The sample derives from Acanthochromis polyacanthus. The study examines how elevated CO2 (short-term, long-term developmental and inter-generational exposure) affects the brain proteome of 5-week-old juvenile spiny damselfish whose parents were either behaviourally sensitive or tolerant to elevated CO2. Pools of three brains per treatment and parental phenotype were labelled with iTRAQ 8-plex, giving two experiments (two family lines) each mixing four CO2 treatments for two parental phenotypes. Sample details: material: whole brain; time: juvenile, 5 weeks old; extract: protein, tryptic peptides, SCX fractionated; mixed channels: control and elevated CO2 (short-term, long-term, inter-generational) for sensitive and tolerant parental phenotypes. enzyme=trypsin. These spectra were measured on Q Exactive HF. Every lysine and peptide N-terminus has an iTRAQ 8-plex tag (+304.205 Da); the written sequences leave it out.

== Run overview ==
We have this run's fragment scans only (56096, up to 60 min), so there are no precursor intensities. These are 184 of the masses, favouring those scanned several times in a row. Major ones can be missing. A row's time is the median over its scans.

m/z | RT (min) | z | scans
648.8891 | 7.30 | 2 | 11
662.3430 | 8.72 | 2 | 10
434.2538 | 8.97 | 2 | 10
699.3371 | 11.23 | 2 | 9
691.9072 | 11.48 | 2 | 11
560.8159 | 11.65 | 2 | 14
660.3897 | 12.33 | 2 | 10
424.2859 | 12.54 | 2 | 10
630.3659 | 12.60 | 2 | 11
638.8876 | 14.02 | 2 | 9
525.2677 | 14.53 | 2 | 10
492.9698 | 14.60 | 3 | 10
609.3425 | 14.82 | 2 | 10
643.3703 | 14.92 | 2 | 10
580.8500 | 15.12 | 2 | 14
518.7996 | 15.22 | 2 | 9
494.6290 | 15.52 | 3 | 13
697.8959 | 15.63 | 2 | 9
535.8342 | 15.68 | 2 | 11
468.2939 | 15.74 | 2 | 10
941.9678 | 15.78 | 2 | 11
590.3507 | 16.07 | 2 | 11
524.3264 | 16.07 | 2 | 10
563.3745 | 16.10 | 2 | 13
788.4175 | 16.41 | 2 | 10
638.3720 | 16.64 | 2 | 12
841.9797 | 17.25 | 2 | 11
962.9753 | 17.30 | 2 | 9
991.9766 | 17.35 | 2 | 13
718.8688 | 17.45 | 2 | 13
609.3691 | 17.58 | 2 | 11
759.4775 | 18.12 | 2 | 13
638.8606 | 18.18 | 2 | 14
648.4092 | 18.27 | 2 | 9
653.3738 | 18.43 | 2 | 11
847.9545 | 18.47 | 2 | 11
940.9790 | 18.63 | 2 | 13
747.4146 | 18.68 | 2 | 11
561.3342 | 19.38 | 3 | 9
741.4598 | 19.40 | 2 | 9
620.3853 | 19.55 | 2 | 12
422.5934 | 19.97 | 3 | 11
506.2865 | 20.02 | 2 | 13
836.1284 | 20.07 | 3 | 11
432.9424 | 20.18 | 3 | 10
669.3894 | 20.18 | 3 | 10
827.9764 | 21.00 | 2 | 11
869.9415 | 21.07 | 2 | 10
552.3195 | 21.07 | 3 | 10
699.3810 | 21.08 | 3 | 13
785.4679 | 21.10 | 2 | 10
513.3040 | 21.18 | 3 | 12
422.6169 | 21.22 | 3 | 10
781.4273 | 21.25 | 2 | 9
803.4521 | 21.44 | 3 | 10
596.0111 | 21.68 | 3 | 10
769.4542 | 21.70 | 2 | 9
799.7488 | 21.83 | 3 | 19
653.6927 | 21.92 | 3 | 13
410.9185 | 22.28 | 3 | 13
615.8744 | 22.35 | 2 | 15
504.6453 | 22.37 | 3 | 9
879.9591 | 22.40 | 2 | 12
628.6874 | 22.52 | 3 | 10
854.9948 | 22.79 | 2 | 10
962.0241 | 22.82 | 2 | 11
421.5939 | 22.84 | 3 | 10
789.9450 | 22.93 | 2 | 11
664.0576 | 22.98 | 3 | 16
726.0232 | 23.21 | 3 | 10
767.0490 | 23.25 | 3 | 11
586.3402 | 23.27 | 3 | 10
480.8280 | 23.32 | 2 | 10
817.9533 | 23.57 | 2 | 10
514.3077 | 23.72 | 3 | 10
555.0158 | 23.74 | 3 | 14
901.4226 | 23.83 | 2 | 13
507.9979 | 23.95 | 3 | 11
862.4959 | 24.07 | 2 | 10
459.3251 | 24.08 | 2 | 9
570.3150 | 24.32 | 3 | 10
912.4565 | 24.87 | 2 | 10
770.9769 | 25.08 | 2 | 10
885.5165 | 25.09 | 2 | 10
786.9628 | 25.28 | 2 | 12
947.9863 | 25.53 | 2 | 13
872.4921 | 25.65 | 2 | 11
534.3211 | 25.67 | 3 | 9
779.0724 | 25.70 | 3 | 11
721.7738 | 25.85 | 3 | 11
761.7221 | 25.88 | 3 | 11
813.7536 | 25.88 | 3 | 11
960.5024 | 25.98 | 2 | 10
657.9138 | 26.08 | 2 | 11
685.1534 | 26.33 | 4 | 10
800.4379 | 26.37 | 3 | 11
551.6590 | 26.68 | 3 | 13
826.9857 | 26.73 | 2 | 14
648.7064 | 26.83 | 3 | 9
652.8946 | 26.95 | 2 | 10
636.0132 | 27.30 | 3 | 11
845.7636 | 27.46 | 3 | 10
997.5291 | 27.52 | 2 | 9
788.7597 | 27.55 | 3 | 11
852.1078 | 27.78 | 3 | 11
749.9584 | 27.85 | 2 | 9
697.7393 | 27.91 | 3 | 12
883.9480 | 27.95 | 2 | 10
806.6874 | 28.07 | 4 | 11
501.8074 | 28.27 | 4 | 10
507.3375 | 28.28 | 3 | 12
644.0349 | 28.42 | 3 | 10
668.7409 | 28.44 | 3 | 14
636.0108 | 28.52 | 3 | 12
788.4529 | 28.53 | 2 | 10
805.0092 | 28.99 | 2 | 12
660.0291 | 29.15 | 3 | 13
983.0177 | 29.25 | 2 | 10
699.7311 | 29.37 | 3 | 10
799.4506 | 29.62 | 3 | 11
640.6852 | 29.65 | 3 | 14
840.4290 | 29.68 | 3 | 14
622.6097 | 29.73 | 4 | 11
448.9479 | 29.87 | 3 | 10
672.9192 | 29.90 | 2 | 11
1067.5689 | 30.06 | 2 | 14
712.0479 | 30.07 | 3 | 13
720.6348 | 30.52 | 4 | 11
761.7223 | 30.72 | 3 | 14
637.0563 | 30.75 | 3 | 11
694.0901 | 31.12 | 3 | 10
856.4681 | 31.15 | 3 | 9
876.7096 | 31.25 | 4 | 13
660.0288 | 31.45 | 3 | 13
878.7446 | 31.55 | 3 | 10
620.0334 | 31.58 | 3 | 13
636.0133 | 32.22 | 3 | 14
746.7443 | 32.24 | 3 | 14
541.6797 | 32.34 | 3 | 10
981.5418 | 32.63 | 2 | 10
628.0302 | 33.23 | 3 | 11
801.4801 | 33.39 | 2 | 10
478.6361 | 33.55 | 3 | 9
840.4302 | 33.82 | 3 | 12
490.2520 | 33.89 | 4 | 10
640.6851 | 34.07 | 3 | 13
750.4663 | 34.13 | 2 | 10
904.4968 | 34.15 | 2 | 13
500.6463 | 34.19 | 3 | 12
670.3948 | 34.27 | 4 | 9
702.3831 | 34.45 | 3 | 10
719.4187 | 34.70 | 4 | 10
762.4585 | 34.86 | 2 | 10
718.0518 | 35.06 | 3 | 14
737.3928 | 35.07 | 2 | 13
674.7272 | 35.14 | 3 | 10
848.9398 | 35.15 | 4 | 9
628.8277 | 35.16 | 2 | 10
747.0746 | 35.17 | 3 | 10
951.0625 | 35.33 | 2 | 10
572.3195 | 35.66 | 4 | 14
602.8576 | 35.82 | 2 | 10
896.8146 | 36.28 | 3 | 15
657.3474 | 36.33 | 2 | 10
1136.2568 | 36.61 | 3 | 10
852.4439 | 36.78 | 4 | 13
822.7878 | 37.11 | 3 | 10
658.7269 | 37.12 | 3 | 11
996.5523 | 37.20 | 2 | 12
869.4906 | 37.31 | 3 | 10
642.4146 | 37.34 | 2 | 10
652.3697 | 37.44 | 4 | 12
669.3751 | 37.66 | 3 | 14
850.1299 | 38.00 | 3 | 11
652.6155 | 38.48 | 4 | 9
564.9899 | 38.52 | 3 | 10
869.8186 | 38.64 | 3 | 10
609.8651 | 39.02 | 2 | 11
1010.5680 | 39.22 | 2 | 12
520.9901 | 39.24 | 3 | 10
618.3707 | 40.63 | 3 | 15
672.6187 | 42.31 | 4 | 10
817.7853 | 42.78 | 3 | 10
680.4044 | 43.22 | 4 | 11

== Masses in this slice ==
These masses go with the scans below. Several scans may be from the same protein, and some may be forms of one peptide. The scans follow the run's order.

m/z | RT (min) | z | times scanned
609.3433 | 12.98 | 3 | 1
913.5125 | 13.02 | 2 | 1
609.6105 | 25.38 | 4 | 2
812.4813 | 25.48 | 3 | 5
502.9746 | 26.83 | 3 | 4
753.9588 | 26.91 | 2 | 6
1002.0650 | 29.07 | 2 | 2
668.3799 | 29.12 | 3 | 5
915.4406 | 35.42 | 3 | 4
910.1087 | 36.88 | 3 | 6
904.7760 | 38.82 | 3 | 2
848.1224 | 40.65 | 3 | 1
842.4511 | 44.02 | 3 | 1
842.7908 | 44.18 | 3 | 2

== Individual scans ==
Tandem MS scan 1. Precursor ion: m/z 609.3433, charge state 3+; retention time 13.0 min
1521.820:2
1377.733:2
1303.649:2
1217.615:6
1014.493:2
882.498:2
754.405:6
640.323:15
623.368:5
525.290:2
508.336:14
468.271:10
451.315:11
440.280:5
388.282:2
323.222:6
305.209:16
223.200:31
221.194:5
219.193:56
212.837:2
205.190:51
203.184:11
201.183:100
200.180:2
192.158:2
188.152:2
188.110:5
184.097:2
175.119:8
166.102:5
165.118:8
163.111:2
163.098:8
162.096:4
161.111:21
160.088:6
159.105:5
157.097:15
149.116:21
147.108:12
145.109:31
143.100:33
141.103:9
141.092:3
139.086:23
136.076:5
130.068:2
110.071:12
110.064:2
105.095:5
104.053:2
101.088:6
Suggested sequence: YGDKMDGK, probability 90%
Source protein: Apolipoprotein M (A0A3Q1FRD8)
Ions assigned: imm. M (104.053), imm. Y (136.076), cleaved tag (305.209), a1 (440.280), y1 (451.315), b1 (468.271), y2 (508.336), b2 (525.290), y3 (623.368), b3 (640.323), y4 (754.405)

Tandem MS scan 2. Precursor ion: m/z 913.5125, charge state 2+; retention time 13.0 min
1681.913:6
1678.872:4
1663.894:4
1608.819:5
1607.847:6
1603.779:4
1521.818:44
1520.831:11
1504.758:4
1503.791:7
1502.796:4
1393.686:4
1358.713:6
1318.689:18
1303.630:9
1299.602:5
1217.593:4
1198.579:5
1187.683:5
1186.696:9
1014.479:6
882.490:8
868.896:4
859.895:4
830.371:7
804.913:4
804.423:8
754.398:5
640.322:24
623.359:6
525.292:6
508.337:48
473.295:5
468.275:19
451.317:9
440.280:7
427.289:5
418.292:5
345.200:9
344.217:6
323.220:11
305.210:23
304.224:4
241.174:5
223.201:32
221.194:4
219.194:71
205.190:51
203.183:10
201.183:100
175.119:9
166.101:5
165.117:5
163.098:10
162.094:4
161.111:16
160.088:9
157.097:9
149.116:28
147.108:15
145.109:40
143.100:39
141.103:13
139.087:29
Same neutral mass as scan 1, in a different charge state and at about the same time. Shared peaks include that scan's b1, b2, b3, y1, y2, y3 and y4.
Suggested sequence: YGDKMDGK, probability 99%
Source protein: Apolipoprotein M (A0A3Q1FRD8)
Ions assigned: cleaved tag (305.210), a1 (440.280), y1 (451.317), b1 (468.275), y2 (508.337), b2 (525.292), y3 (623.359), b3 (640.322), y4 (754.398), y5 (1186.696), b6 (1318.689)

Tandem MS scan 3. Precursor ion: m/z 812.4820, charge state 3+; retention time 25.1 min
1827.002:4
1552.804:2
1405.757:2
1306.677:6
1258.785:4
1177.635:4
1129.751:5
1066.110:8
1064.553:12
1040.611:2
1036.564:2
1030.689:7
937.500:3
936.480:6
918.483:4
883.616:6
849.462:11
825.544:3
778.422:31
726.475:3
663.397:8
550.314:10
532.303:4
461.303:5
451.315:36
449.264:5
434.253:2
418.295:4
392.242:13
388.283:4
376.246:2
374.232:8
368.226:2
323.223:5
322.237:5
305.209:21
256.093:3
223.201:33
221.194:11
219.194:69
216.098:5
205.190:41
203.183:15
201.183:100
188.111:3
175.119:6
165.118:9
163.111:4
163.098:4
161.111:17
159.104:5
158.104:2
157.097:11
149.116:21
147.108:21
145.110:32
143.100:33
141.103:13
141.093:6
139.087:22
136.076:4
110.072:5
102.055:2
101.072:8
Suggested sequence: SGTLDASQLEVFKK, probability 99%
Source protein: Apolipoprotein M (A0A3Q1FRD8)
Ions assigned: imm. Q (101.072), imm. E (102.055), cleaved tag (305.209), b1 (392.242), b2 (449.264), y1 (451.315), b3-18 (532.303), b3 (550.314), b4 (663.397), b5 (778.422), b6 (849.462), y2 (883.616), b7-18 (918.483), b7 (936.480), y3 (1030.689), b8 (1064.553), y4 (1129.751), b9 (1177.635), y5 (1258.785), b10 (1306.677), b11 (1405.757), b12 (1552.804)

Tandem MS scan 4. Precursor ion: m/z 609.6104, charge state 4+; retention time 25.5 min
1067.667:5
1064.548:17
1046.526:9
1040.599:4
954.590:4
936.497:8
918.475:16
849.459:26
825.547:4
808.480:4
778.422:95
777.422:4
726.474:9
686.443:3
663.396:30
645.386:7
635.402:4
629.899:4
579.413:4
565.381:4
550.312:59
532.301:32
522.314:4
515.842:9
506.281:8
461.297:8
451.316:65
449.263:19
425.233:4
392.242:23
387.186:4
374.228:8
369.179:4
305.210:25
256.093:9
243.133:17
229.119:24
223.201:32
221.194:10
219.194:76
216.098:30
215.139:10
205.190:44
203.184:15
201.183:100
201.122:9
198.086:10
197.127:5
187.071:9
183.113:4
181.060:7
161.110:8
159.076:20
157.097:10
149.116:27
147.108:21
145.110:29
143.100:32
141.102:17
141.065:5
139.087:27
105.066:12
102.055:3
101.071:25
Same neutral mass as scan 3, in a different charge state and at about the same time. Shared peaks include scan 3's b2, b3, b4, b5, b6, b7, b8 and y1.
Suggested sequence: SGTLDASQLEVFKK, probability 99%
Source protein: Apolipoprotein M (A0A3Q1FRD8)
Ions assigned: imm. Q (101.071), imm. E (102.055), cleaved tag (305.210), GTLD internal (387.186), b1 (392.242), b2 (449.263), y1 (451.316), y3^2+ (515.842), a3 (522.314), b3-18 (532.301), b3 (550.312), y4^2+ (565.381), y5^2+ (629.899), a4 (635.402), b4-18 (645.386), b4 (663.396), y6^2+ (686.443), b5 (778.422), EVFK internal (808.480), b6 (849.459), b7-18 (918.475), b7 (936.497), b8-18 (1046.526), b8 (1064.548)

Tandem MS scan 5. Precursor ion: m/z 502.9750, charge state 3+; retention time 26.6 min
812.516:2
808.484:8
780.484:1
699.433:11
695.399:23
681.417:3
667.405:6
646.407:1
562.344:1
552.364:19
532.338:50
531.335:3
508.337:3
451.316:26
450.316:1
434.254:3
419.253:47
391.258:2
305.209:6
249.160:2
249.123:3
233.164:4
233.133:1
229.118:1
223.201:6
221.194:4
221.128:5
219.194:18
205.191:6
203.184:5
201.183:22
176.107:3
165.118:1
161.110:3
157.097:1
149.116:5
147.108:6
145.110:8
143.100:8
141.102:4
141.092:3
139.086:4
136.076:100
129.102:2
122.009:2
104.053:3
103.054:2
Suggested sequence: NIYLFTK, probability 99%
Source protein: Apolipoprotein M (A0A3Q1FRD8)
Ions assigned: imm. Y (136.076), FT-28 internal (221.128), FT internal (249.123), cleaved tag (305.209), a1 (391.258), b1 (419.253), y1 (451.316), b2 (532.338), y2 (552.364), a3 (667.405), y3-18 (681.417), b3 (695.399), y3 (699.433), b4 (808.484), y4 (812.516)

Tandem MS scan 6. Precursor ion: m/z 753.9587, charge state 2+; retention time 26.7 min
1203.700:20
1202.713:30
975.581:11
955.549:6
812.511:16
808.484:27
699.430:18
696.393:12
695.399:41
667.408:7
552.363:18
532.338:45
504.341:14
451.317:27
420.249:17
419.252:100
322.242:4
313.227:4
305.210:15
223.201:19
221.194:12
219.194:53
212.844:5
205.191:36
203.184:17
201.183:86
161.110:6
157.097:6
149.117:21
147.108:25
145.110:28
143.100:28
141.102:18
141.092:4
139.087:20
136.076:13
Same neutral mass as scan 5, in a different charge state and at about the same time. Recurring here: that scan's b1, b2, b3, b4, y1, y2, y3 and y4.
Suggested sequence: NIYLFTK, probability 99%
Source protein: Apolipoprotein M (A0A3Q1FRD8)
Ions assigned: imm. Y (136.076), cleaved tag (305.210), b1 (419.252), y1 (451.317), a2 (504.341), b2 (532.338), y2 (552.363), a3 (667.408), b3 (695.399), y3 (699.430), b4 (808.484), y4 (812.511), b5 (955.549), y5 (975.581)

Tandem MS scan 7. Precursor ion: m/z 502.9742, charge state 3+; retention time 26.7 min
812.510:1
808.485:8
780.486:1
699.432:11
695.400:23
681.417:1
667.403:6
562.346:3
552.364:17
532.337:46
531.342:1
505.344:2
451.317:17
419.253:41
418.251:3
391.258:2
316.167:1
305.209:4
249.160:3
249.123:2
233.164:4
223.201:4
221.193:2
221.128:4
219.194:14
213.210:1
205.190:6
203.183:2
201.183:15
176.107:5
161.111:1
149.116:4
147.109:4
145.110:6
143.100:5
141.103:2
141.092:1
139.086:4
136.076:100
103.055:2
Same neutral mass as scan 6, at another charge and at about the same time. Recurring here: that scan's b1, b2, b3, b4, y1, y2, y3 and y4.
Suggested sequence: NIYLFTK, probability 99%
Source protein: Apolipoprotein M (A0A3Q1FRD8)
Ions assigned: imm. Y (136.076), FT-28 internal (221.128), FT internal (249.123), cleaved tag (305.209), a1 (391.258), b1 (419.253), y1 (451.317), b2 (532.337), y2 (552.364), a3 (667.403), y3-18 (681.417), b3 (695.400), y3 (699.432), a4 (780.486), b4 (808.485), y4 (812.510)

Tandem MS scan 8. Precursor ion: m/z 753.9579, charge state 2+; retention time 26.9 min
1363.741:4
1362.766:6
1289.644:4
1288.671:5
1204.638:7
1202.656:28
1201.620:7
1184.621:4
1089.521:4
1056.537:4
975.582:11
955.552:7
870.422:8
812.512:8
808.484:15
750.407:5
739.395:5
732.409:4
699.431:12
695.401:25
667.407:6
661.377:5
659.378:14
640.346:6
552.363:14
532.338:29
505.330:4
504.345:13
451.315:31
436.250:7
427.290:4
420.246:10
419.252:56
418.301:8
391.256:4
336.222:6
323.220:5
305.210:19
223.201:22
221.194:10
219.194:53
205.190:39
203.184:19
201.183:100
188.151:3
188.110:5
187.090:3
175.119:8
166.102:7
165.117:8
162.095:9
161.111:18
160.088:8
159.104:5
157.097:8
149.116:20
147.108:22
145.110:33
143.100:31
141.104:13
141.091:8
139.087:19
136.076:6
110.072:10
Same neutral mass as scan 7, at another charge and at about the same time. Recurring here: scan 7's b1, b2, b3, b4, y1, y2, y3 and y4.
Suggested sequence: NIYLFTK, probability 99%
Source protein: Apolipoprotein M (A0A3Q1FRD8)
Ions assigned: imm. Y (136.076), cleaved tag (305.210), a1 (391.256), b1 (419.252), y1 (451.315), a2 (504.345), b2 (532.338), y2 (552.363), a3 (667.407), b3 (695.401), y3 (699.431), b4 (808.484), y4 (812.512), b5 (955.552), y5 (975.582)

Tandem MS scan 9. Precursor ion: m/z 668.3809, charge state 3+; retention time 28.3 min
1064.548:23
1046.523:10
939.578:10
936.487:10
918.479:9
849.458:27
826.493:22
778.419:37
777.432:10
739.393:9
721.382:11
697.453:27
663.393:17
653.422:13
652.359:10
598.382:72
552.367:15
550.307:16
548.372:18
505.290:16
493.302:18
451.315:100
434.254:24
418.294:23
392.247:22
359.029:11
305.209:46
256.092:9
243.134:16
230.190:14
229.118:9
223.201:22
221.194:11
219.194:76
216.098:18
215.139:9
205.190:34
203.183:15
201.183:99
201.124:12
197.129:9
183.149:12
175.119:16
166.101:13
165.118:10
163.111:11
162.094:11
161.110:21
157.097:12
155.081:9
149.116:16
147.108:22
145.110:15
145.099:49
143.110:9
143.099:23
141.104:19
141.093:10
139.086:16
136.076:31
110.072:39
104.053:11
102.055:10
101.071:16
Against scan 4, this peptide measures about 432.29 Da lighter. Recurring here: that scan's b3, b4, b5, b6, b7, b8 and y1.
Suggested sequence: SGTLDASQLEVFK, probability 99%
Source protein: Apolipoprotein M (A0A3Q1FRD8)
Ions assigned: imm. Q (101.071), imm. E (102.055), cleaved tag (305.209), y1 (451.315), b3 (550.307), y2 (598.382), b4 (663.393), y3 (697.453), b5 (778.419), y4 (826.493), b6 (849.458), b7-18 (918.479), b7 (936.487), y5 (939.578), b8 (1064.548)

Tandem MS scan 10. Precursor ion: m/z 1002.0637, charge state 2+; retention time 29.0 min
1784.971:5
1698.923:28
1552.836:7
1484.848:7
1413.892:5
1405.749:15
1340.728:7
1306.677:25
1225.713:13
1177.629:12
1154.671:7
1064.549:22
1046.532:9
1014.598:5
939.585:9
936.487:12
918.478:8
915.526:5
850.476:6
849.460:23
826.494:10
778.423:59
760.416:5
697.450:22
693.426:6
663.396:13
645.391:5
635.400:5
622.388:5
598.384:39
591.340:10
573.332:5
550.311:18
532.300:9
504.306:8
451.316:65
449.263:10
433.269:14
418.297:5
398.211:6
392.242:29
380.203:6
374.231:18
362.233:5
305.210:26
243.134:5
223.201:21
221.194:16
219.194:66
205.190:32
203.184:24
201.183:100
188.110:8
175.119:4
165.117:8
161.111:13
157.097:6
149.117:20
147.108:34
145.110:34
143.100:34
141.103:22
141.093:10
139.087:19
The same neutral mass as scan 9, in a different charge state. The peaks in common include that scan's b6, b7, b8, y1, y2, y3, y4 and y5.
Suggested sequence: SGTLDASQLEVFK, probability 99%
Source protein: Apolipoprotein M (A0A3Q1FRD8)
Ions assigned: LE internal (243.134), cleaved tag (305.210), b1 (392.242), b2 (449.263), y1 (451.316), b3-18 (532.300), b3 (550.311), y2 (598.384), a4 (635.400), b4-18 (645.391), b4 (663.396), y3 (697.450), b5-18 (760.416), b5 (778.423), y4 (826.494), b6 (849.460), b7-18 (918.478), b7 (936.487), y5 (939.585), b8-18 (1046.532), b8 (1064.549), y7 (1154.671), b9 (1177.629), y8 (1225.713), b10 (1306.677), y9 (1340.728), b11 (1405.749), b12 (1552.836)

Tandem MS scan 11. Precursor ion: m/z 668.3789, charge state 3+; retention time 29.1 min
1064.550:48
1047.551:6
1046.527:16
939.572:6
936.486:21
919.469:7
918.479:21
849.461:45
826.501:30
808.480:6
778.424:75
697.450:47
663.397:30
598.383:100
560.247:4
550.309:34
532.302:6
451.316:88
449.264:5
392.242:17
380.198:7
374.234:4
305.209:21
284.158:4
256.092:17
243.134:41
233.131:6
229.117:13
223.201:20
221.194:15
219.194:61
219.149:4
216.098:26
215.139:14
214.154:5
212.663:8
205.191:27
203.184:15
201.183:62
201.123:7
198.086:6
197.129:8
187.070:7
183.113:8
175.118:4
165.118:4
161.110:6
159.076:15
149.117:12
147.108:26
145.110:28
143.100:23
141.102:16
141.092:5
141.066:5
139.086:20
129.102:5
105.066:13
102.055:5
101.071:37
The same neutral mass as scan 10, in a different charge state and at about the same time. The peaks in common include that scan's b6, b7, b8, y1, y2, y3, y4 and y5.
Suggested sequence: SGTLDASQLEVFK, probability 99%
Source protein: Apolipoprotein M (A0A3Q1FRD8)
Ions assigned: imm. Q (101.071), imm. E (102.055), GT-18 internal (141.066), GT internal (159.076), DA internal (187.070), TL-18 internal (197.129), SQ-18 internal (198.086), LD-28 internal (201.123), TL internal (215.139), SQ internal (216.098), LD internal (229.117), LE internal (243.134), cleaved tag (305.209), b1 (392.242), b2 (449.264), y1 (451.316), b3-18 (532.302), b3 (550.309), y2 (598.383), b4 (663.397), y3 (697.450), b5 (778.424), y4-18 (808.480), y4 (826.501), b6 (849.461), b7-18 (918.479), b7 (936.486), y5 (939.572), b8-18 (1046.527), b8 (1064.550)

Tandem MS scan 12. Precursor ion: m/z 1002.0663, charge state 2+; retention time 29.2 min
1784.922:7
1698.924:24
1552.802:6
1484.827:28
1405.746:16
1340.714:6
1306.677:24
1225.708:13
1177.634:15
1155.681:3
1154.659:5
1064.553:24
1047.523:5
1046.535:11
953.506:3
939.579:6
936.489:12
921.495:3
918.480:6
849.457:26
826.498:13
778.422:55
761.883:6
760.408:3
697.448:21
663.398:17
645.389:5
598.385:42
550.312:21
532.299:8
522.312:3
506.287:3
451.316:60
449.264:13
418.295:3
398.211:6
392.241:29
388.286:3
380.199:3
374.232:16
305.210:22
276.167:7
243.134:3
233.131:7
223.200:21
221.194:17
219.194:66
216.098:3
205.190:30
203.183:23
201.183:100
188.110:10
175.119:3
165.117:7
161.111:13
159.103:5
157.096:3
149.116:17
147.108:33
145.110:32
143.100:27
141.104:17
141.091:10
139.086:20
Same neutral mass as scan 9, in a different charge state. The peaks in common include that scan's b6, b7, b8, y1, y2, y3, y4 and y5.
Suggested sequence: SGTLDASQLEVFK, probability 99%
Source protein: Apolipoprotein M (A0A3Q1FRD8)
Ions assigned: SQ internal (216.098), LE internal (243.134), cleaved tag (305.210), b1 (392.241), b2 (449.264), y1 (451.316), a3 (522.312), b3-18 (532.299), b3 (550.312), y2 (598.385), b4-18 (645.389), b4 (663.398), y3 (697.448), b5-18 (760.408), b5 (778.422), y4 (826.498), b6 (849.457), b7-18 (918.480), b7 (936.489), y5 (939.579), b8-18 (1046.535), b8-17 (1047.523), b8 (1064.553), y7 (1154.659), b9 (1177.634), y8 (1225.708), b10 (1306.677), y9 (1340.714), b11 (1405.746), b12 (1552.802)

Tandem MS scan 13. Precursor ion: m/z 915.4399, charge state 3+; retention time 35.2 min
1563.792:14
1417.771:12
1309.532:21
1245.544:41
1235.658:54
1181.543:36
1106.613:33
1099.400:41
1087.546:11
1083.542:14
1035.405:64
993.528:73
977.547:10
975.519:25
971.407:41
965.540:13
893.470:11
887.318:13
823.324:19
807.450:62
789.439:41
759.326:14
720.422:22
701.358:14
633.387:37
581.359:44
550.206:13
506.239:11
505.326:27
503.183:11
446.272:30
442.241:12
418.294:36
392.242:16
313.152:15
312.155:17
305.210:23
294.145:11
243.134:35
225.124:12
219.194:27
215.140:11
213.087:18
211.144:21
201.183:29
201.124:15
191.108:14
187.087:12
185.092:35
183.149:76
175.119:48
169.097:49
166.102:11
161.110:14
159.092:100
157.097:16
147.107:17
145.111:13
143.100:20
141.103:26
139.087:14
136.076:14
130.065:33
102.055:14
Suggested sequence: SIQSSWIELSPIPDSDDM[+15.9949]TM[+15.9949]R, probability 99%
Source protein: Apolipoprotein M (A0A3Q1FRD8)
Ions assigned: imm. E (102.055), imm. W (159.092), y1 (175.119), cleaved tag (305.210), b1 (392.242), b2 (505.326), y4-64 (506.239), y9^2+ (550.206), b3 (633.387), b4 (720.422), b5-18 (789.439), b5 (807.450), y7-64 (823.324), y7 (887.318), a6 (965.540), b6-18 (975.519), b6 (993.528), y9-64 (1035.405), y9 (1099.400), b7 (1106.613), b8 (1235.658), y11-64 (1245.544), y11 (1309.532), b10-18 (1417.771)

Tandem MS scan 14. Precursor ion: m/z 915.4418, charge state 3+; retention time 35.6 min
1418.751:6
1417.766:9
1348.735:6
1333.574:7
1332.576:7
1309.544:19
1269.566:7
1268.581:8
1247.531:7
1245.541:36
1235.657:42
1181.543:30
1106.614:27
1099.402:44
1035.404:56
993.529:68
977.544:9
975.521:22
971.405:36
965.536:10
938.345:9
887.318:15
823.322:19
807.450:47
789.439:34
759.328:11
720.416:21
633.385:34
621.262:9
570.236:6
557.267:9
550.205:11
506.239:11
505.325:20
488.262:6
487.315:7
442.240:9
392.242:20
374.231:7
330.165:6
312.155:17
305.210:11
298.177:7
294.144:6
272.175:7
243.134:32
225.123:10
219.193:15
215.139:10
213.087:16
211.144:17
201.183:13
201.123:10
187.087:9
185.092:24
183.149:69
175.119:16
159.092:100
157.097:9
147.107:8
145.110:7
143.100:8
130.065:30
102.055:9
Same precursor as scan 13 and at about the same time. Shared peaks include scan 13's b6, b7, b8, y1, y7, y9, y9^2+ and y11.
Suggested sequence: SIQSSWIELSPIPDSDDM[+15.9949]TM[+15.9949]R, probability 99%
Source protein: Apolipoprotein M (A0A3Q1FRD8)
Ions assigned: imm. E (102.055), SP-28 internal (157.097), imm. W (159.092), y1 (175.119), PI-28 internal (183.149), SP internal (185.092), LS internal (201.123), PI internal (211.144), PD internal (213.087), IE-28 internal (215.139), IE-18 internal (225.123), IE internal (243.134), LSP internal (298.177), cleaved tag (305.210), ELS-18 internal (312.155), ELS internal (330.165), b1 (392.242), b2-18 (487.315), b2 (505.325), y4-64 (506.239), y9^2+ (550.205), y4 (570.236), y5-64 (621.262), b3 (633.385), b4 (720.416), b5-18 (789.439), b5 (807.450), y7-64 (823.322), y7 (887.318), y8-64 (938.345), a6 (965.536), b6-18 (975.521), b6 (993.529), y9-64 (1035.404), y9 (1099.402), b7 (1106.614), b8 (1235.657), y11-64 (1245.541), y11 (1309.544), y12-64 (1332.576), y12-64 13C (1333.574), b9 (1348.735), b10-18 (1417.766), b10-17 (1418.751)

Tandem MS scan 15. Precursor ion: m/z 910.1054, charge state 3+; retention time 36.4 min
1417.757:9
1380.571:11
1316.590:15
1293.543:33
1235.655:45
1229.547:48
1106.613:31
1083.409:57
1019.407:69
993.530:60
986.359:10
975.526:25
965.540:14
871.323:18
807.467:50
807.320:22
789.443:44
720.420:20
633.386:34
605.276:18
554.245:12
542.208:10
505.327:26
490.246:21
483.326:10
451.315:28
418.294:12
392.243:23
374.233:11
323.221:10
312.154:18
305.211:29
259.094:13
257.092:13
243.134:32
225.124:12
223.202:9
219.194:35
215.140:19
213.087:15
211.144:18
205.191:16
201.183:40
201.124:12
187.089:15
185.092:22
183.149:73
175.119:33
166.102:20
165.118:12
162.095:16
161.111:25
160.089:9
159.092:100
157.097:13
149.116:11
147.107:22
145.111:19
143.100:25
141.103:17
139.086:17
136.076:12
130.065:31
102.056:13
Compared with scan 13, this peptide measures about 16.00 Da lighter. The peaks in common include that scan's b1, b2, b3, b4, b6, b7, b8 and y1. Shifted by that mass, divided by the ion's charge: that scan's y7 to 871.323, y9 to 1083.409, y9^2+ to 542.208, y11 to 1293.543.
Suggested sequence: SIQSSWIELSPIPDSDDM[+15.9949]TMR, probability 60%; or SIQSSWIELSPIPDSDDMTM[+15.9949]R, probability 40%
Source protein: Apolipoprotein M (A0A3Q1FRD8)
Ions assigned, taking the likeliest candidate: imm. E (102.056), SP-28 internal (157.097), imm. W (159.092), y1 (175.119), PI-28 internal (183.149), SP internal (185.092), LS internal (201.124), PI internal (211.144), PD internal (213.087), IE-28 internal (215.140), IE-18 internal (225.124), IE internal (243.134), cleaved tag (305.211), b1 (392.243), y4-64 (490.246), b2 (505.327), y9^2+ (542.208), y4 (554.245), b3 (633.386), b4 (720.420), b5-18 (789.443), y7 (871.323), a6 (965.540), b6-18 (975.526), y8 (986.359), b6 (993.530), y9-64 (1019.407), y9 (1083.409), b7 (1106.613), y11-64 (1229.547), b8 (1235.655), y11 (1293.543), y12 (1380.571), b10-18 (1417.757)

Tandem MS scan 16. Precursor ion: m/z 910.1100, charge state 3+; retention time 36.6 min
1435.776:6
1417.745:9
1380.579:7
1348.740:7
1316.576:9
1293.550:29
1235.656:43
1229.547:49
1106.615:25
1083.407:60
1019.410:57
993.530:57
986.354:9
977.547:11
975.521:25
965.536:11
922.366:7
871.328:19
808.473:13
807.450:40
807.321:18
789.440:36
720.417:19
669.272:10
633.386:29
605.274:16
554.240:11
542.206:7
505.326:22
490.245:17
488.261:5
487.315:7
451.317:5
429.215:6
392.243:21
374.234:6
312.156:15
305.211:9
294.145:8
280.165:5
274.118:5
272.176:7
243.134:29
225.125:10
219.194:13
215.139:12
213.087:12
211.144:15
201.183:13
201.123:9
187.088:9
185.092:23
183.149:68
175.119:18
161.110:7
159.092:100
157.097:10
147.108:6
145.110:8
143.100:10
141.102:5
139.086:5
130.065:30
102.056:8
Compared with scan 13, this peptide measures about 15.99 Da lighter. The peaks in common include that scan's b2, b3, b4, b5, b6, b7, b8 and y1. Shifted by that mass, divided by the ion's charge: scan 13's y7 to 871.328, y9 to 1083.407, y9^2+ to 542.206, y11 to 1293.550.
Suggested sequence: SIQSSWIELSPIPDSDDM[+15.9949]TMR, probability 50%; or SIQSSWIELSPIPDSDDMTM[+15.9949]R, probability 45%
Source protein: Apolipoprotein M (A0A3Q1FRD8)
Ions assigned, taking the likeliest candidate: imm. E (102.056), SP-28 internal (157.097), imm. W (159.092), y1 (175.119), PI-28 internal (183.149), SP internal (185.092), LS internal (201.123), PI internal (211.144), PD internal (213.087), IE-28 internal (215.139), IE-18 internal (225.125), IE internal (243.134), SW internal (274.118), cleaved tag (305.211), b1 (392.243), WIE internal (429.215), b2-18 (487.315), y4-64 (490.245), b2 (505.326), y9^2+ (542.206), y4 (554.240), y5-64 (605.274), b3 (633.386), y5 (669.272), b4 (720.417), b5-18 (789.440), b5 (807.450), y7 (871.328), a6 (965.536), b6-18 (975.521), y8 (986.354), b6 (993.530), y9-64 (1019.410), y9 (1083.407), b7 (1106.615), y11-64 (1229.547), b8 (1235.656), y11 (1293.550), y12-64 (1316.576), b9 (1348.740), y12 (1380.579), b10 (1435.776)

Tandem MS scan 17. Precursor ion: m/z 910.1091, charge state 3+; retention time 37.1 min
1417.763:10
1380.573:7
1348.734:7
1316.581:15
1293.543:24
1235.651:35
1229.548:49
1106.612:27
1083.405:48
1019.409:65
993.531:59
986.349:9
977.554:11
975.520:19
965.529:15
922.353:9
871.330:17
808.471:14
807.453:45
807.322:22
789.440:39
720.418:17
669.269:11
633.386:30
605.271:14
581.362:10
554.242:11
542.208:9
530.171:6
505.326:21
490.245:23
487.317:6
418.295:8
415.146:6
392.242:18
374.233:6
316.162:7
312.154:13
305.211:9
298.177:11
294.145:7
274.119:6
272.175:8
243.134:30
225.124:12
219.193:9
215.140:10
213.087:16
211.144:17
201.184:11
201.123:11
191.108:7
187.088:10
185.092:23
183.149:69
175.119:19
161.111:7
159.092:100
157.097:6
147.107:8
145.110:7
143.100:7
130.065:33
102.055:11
Relative to scan 13, the neutral mass is about 15.99 Da lighter. The peaks in common include that scan's b2, b3, b4, b5, b6, b7, b8 and y1. Moved by the same mass, divided by the ion's charge: scan 13's y7 to 871.330, y9 to 1083.405, y9^2+ to 542.208, y11 to 1293.543.
Suggested sequence: SIQSSWIELSPIPDSDDM[+15.9949]TMR, probability 50%; or SIQSSWIELSPIPDSDDMTM[+15.9949]R, probability 45%
Source protein: Apolipoprotein M (A0A3Q1FRD8)
Ions assigned, taking the likeliest candidate: imm. E (102.055), SP-28 internal (157.097), imm. W (159.092), y1 (175.119), PI-28 internal (183.149), SP internal (185.092), LS internal (201.123), PI internal (211.144), PD internal (213.087), IE-28 internal (215.140), IE-18 internal (225.124), IE internal (243.134), SW internal (274.119), LSP internal (298.177), cleaved tag (305.211), b1 (392.242), PDSD internal (415.146), b2-18 (487.317), y4-64 (490.245), b2 (505.326), PDSDD internal (530.171), y9^2+ (542.208), y4 (554.242), y5-64 (605.271), b3 (633.386), y5 (669.269), b4 (720.418), b5-18 (789.440), b5 (807.453), y7 (871.330), y8-64 (922.353), a6 (965.529), b6-18 (975.520), y8 (986.349), b6 (993.531), y9-64 (1019.409), y9 (1083.405), b7 (1106.612), y11-64 (1229.548), b8 (1235.651), y11 (1293.543), y12-64 (1316.581), b9 (1348.734), y12 (1380.573), b10-18 (1417.763)

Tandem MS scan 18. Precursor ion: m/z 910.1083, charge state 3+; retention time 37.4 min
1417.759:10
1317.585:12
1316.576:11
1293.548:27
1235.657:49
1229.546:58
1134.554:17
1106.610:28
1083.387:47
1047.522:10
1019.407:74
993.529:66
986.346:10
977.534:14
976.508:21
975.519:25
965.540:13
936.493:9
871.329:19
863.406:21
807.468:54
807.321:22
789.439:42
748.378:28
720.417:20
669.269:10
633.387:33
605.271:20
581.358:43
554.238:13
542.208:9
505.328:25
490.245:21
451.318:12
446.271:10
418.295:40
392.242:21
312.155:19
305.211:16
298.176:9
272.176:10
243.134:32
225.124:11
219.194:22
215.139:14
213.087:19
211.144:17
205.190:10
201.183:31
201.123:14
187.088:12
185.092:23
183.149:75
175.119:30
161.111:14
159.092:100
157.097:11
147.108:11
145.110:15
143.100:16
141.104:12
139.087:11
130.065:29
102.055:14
Suggested sequence: SIQSSWIELSPIPDSDDMTM[+15.9949]R, probability 50%; or SIQSSWIELSPIPDSDDM[+15.9949]TMR, probability 50%
Source protein: Apolipoprotein M (A0A3Q1FRD8)
Ions assigned, taking the likeliest candidate: imm. E (102.055), imm. W (159.092), y1 (175.119), LSP internal (298.176), cleaved tag (305.211), b1 (392.242), y4-64 (490.245), b2 (505.328), y9^2+ (542.208), y4 (554.238), y5-64 (605.271), b3 (633.387), y5 (669.269), b4 (720.417), b5-18 (789.439), y7 (871.329), a6 (965.540), b6-18 (975.519), b6-17 (976.508), y8 (986.346), b6 (993.529), y9-64 (1019.407), b7 (1106.610), y11-64 (1229.546), b8 (1235.657), y11 (1293.548), y12-64 (1316.576), y12-64 13C (1317.585), b10-18 (1417.759)
Probable second peptide in the scan: IYPEEM[+15.9949]IQTGISAIDGMNSIAR (3+, m/z 910.47): y4 (446.271), b2 (581.358), y7 (748.378), y8 (863.406), b5 (936.493), y10 (1047.522), y11 (1134.554)

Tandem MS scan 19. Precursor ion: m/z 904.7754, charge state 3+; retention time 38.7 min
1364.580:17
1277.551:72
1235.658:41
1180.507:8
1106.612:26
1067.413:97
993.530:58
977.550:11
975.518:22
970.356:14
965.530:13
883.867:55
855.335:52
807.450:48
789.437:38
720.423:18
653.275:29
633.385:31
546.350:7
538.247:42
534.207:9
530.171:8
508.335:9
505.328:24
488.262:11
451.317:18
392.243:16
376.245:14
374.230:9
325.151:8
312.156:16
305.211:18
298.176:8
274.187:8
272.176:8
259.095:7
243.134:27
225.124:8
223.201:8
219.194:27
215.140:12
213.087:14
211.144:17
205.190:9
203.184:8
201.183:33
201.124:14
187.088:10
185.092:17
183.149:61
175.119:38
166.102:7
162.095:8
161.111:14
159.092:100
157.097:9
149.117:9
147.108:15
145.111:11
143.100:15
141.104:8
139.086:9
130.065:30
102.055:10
Relative to scan 13, this peptide measures about 31.99 Da lighter. The peaks in common include that scan's b2, b3, b4, b5, b6, b7, b8 and y1. Moved by the same mass, divided by the ion's charge: that scan's y7 to 855.335, y9 to 1067.413, y9^2+ to 534.207, y11 to 1277.551.
Suggested sequence: SIQSSWIELSPIPDSDDMTMR, probability 99%
Source protein: Apolipoprotein M (A0A3Q1FRD8)
Ions assigned: imm. E (102.055), SP-28 internal (157.097), imm. W (159.092), y1 (175.119), PI-28 internal (183.149), SP internal (185.092), LS internal (201.124), PI internal (211.144), PD internal (213.087), IE-28 internal (215.140), IE-18 internal (225.124), IE internal (243.134), LSP internal (298.176), cleaved tag (305.211), b1 (392.243), b2 (505.328), PDSDD internal (530.171), y9^2+ (534.207), y4 (538.247), b3 (633.385), y5 (653.275), b4 (720.423), b5-18 (789.437), b5 (807.450), y7 (855.335), a6 (965.530), y8 (970.356), b6-18 (975.518), b6 (993.530), y9 (1067.413), b7 (1106.612), y10 (1180.507), b8 (1235.658), y11 (1277.551), y12 (1364.580)

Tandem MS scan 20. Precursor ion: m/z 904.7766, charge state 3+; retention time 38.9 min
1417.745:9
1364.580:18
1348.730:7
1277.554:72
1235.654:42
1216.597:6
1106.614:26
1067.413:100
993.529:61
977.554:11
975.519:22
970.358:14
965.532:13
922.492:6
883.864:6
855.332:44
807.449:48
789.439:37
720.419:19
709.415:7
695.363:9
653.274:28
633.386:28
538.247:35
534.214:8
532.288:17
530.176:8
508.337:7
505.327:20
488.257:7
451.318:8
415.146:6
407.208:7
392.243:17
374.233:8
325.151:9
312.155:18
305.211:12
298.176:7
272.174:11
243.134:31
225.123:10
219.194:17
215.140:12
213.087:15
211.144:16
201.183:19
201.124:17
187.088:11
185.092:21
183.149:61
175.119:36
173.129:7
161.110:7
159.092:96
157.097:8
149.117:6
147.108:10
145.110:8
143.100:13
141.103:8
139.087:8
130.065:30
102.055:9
The same precursor as scan 19 and at about the same time. Recurring here: that scan's y4, y5, y7, y8, y9, y9^2+, y11 and y12.
Suggested sequence: SIQSSWIELSPIPDSDDMTMR, probability 99%
Source protein: Apolipoprotein M (A0A3Q1FRD8)
Ions assigned: imm. E (102.055), SP-28 internal (157.097), imm. W (159.092), LS-28 internal (173.129), y1 (175.119), PI-28 internal (183.149), SP internal (185.092), LS internal (201.124), PI internal (211.144), PD internal (213.087), IE-28 internal (215.140), IE-18 internal (225.123), IE internal (243.134), LSP internal (298.176), cleaved tag (305.211), b1 (392.243), y3 (407.208), PDSD internal (415.146), b2 (505.327), PDSDD internal (530.176), y9^2+ (534.214), y4 (538.247), b3 (633.386), y5 (653.274), b4 (720.419), b5-18 (789.439), b5 (807.449), y7 (855.332), a6 (965.532), y8 (970.358), b6-18 (975.519), b6 (993.529), y9 (1067.413), b7 (1106.614), b8 (1235.654), y11 (1277.554), b9 (1348.730), y12 (1364.580)

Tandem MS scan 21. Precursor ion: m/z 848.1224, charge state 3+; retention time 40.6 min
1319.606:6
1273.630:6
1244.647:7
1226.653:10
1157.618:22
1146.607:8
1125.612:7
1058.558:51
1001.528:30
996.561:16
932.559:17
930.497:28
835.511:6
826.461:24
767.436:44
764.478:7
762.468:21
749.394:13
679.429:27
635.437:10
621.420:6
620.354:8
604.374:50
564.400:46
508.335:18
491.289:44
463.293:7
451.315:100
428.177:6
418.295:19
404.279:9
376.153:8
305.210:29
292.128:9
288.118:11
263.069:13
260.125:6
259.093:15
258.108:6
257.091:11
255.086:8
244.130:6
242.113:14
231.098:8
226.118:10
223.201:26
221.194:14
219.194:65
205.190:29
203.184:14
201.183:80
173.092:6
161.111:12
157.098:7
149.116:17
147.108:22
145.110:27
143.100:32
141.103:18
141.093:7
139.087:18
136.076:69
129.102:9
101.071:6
Suggested sequence: WIYYAGVSATEGIM[+15.9949]DLK via the M+1 peak, probability 99%
Source protein: Apolipoprotein M (A0A3Q1FRD8)
Ions assigned: GV-28 internal (129.102), imm. Y (136.076), GV internal (157.098), AT internal (173.092), TE internal (231.098), SAT-18 internal (242.113), SAT internal (260.125), M[+15.9949]D internal (263.069), TEG internal (288.118), YAG internal (292.128), cleaved tag (305.210), IM[+15.9949]D internal (376.153), y1 (451.315), a1 (463.293), b1 (491.289), y2 (564.400), b2 (604.374), y3 (679.429), y4-64 (762.468), b3 (767.436), y4 (826.461), b4 (930.497), y6 (996.561), b5 (1001.528), b6 (1058.558), y7 (1125.612), b7 (1157.618), y8 (1226.653), b8 (1244.647)

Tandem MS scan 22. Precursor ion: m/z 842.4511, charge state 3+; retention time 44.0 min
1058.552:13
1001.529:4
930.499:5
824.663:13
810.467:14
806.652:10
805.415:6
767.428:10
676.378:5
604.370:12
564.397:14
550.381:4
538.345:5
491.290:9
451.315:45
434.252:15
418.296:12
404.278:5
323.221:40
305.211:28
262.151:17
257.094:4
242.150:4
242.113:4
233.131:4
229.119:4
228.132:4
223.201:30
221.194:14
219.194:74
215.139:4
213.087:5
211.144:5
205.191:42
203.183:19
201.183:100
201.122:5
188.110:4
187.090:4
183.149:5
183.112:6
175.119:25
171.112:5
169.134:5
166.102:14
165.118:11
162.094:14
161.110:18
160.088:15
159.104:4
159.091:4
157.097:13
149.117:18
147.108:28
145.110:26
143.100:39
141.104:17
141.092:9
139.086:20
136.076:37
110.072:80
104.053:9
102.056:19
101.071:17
Suggested sequence: WIYYAGVSATEGIMDLK, probability 90%
Source protein: Apolipoprotein M (A0A3Q1FRD8)
Ions assigned: imm. E (102.056), imm. M (104.053), imm. Y (136.076), imm. W (159.091), cleaved tag (305.211), y1 (451.315), b1 (491.290), y2 (564.397), b2 (604.370), b3 (767.428), y4 (810.467), b4 (930.499), b5 (1001.529), b6 (1058.552)

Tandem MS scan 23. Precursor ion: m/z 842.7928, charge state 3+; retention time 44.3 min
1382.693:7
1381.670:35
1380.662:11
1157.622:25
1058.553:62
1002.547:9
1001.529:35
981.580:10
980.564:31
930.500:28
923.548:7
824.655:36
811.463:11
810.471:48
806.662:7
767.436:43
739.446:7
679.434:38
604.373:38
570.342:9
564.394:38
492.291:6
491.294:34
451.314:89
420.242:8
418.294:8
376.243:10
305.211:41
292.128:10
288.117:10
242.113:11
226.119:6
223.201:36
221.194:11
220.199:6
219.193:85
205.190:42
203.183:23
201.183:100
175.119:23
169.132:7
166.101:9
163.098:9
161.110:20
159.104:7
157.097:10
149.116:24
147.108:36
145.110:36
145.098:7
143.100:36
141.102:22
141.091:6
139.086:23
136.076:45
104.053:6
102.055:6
Suggested sequence: WIYYAGVSATEGIMDLK via the M+1 peak, probability 99%
Source protein: Apolipoprotein M (A0A3Q1FRD8)
Ions assigned: imm. E (102.055), imm. M (104.053), imm. Y (136.076), GV internal (157.097), TEG internal (288.117), YAG internal (292.128), cleaved tag (305.211), y1 (451.314), b1 (491.294), y2 (564.394), b2 (604.373), y3 (679.434), a3 (739.446), b3 (767.436), y4 (810.471), y5 (923.548), b4 (930.500), y6 (980.564), b5 (1001.529), b6 (1058.553), b7 (1157.622)

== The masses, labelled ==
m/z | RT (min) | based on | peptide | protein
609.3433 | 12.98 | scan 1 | YGDKMDGK | Apolipoprotein M (A0A3Q1FRD8)
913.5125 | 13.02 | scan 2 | YGDKMDGK | Apolipoprotein M (A0A3Q1FRD8)
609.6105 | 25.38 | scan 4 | SGTLDASQLEVFKK | Apolipoprotein M (A0A3Q1FRD8)
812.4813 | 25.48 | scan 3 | SGTLDASQLEVFKK | Apolipoprotein M (A0A3Q1FRD8)
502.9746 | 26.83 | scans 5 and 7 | NIYLFTK | Apolipoprotein M (A0A3Q1FRD8)
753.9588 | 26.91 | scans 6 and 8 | NIYLFTK | Apolipoprotein M (A0A3Q1FRD8)
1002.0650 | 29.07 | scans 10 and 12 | SGTLDASQLEVFK | Apolipoprotein M (A0A3Q1FRD8)
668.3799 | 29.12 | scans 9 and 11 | SGTLDASQLEVFK | Apolipoprotein M (A0A3Q1FRD8)
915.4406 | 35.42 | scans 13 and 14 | SIQSSWIELSPIPDSDDM[+15.9949]TM[+15.9949]R | Apolipoprotein M (A0A3Q1FRD8)
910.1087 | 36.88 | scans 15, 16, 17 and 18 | SIQSSWIELSPIPDSDDM[+15.9949]TMR (site uncertain) | Apolipoprotein M (A0A3Q1FRD8)
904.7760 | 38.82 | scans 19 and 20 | SIQSSWIELSPIPDSDDMTMR | Apolipoprotein M (A0A3Q1FRD8)
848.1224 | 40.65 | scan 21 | WIYYAGVSATEGIM[+15.9949]DLK via the M+1 peak | Apolipoprotein M (A0A3Q1FRD8)
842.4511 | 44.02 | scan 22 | WIYYAGVSATEGIMDLK | Apolipoprotein M (A0A3Q1FRD8)
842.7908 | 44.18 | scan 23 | WIYYAGVSATEGIMDLK via the M+1 peak | Apolipoprotein M (A0A3Q1FRD8)

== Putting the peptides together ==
- Scans 1, 2, 3, 4, 5, 6, 7, 8, 9, 10, 11, 12, 13, 14, 15, 16, 17, 18, 19, 20, 21, 22 and 23: 6 peptides of Apolipoprotein M (A0A3Q1FRD8). These scans cover residues 57-102 and 161-181 of its 216 residues.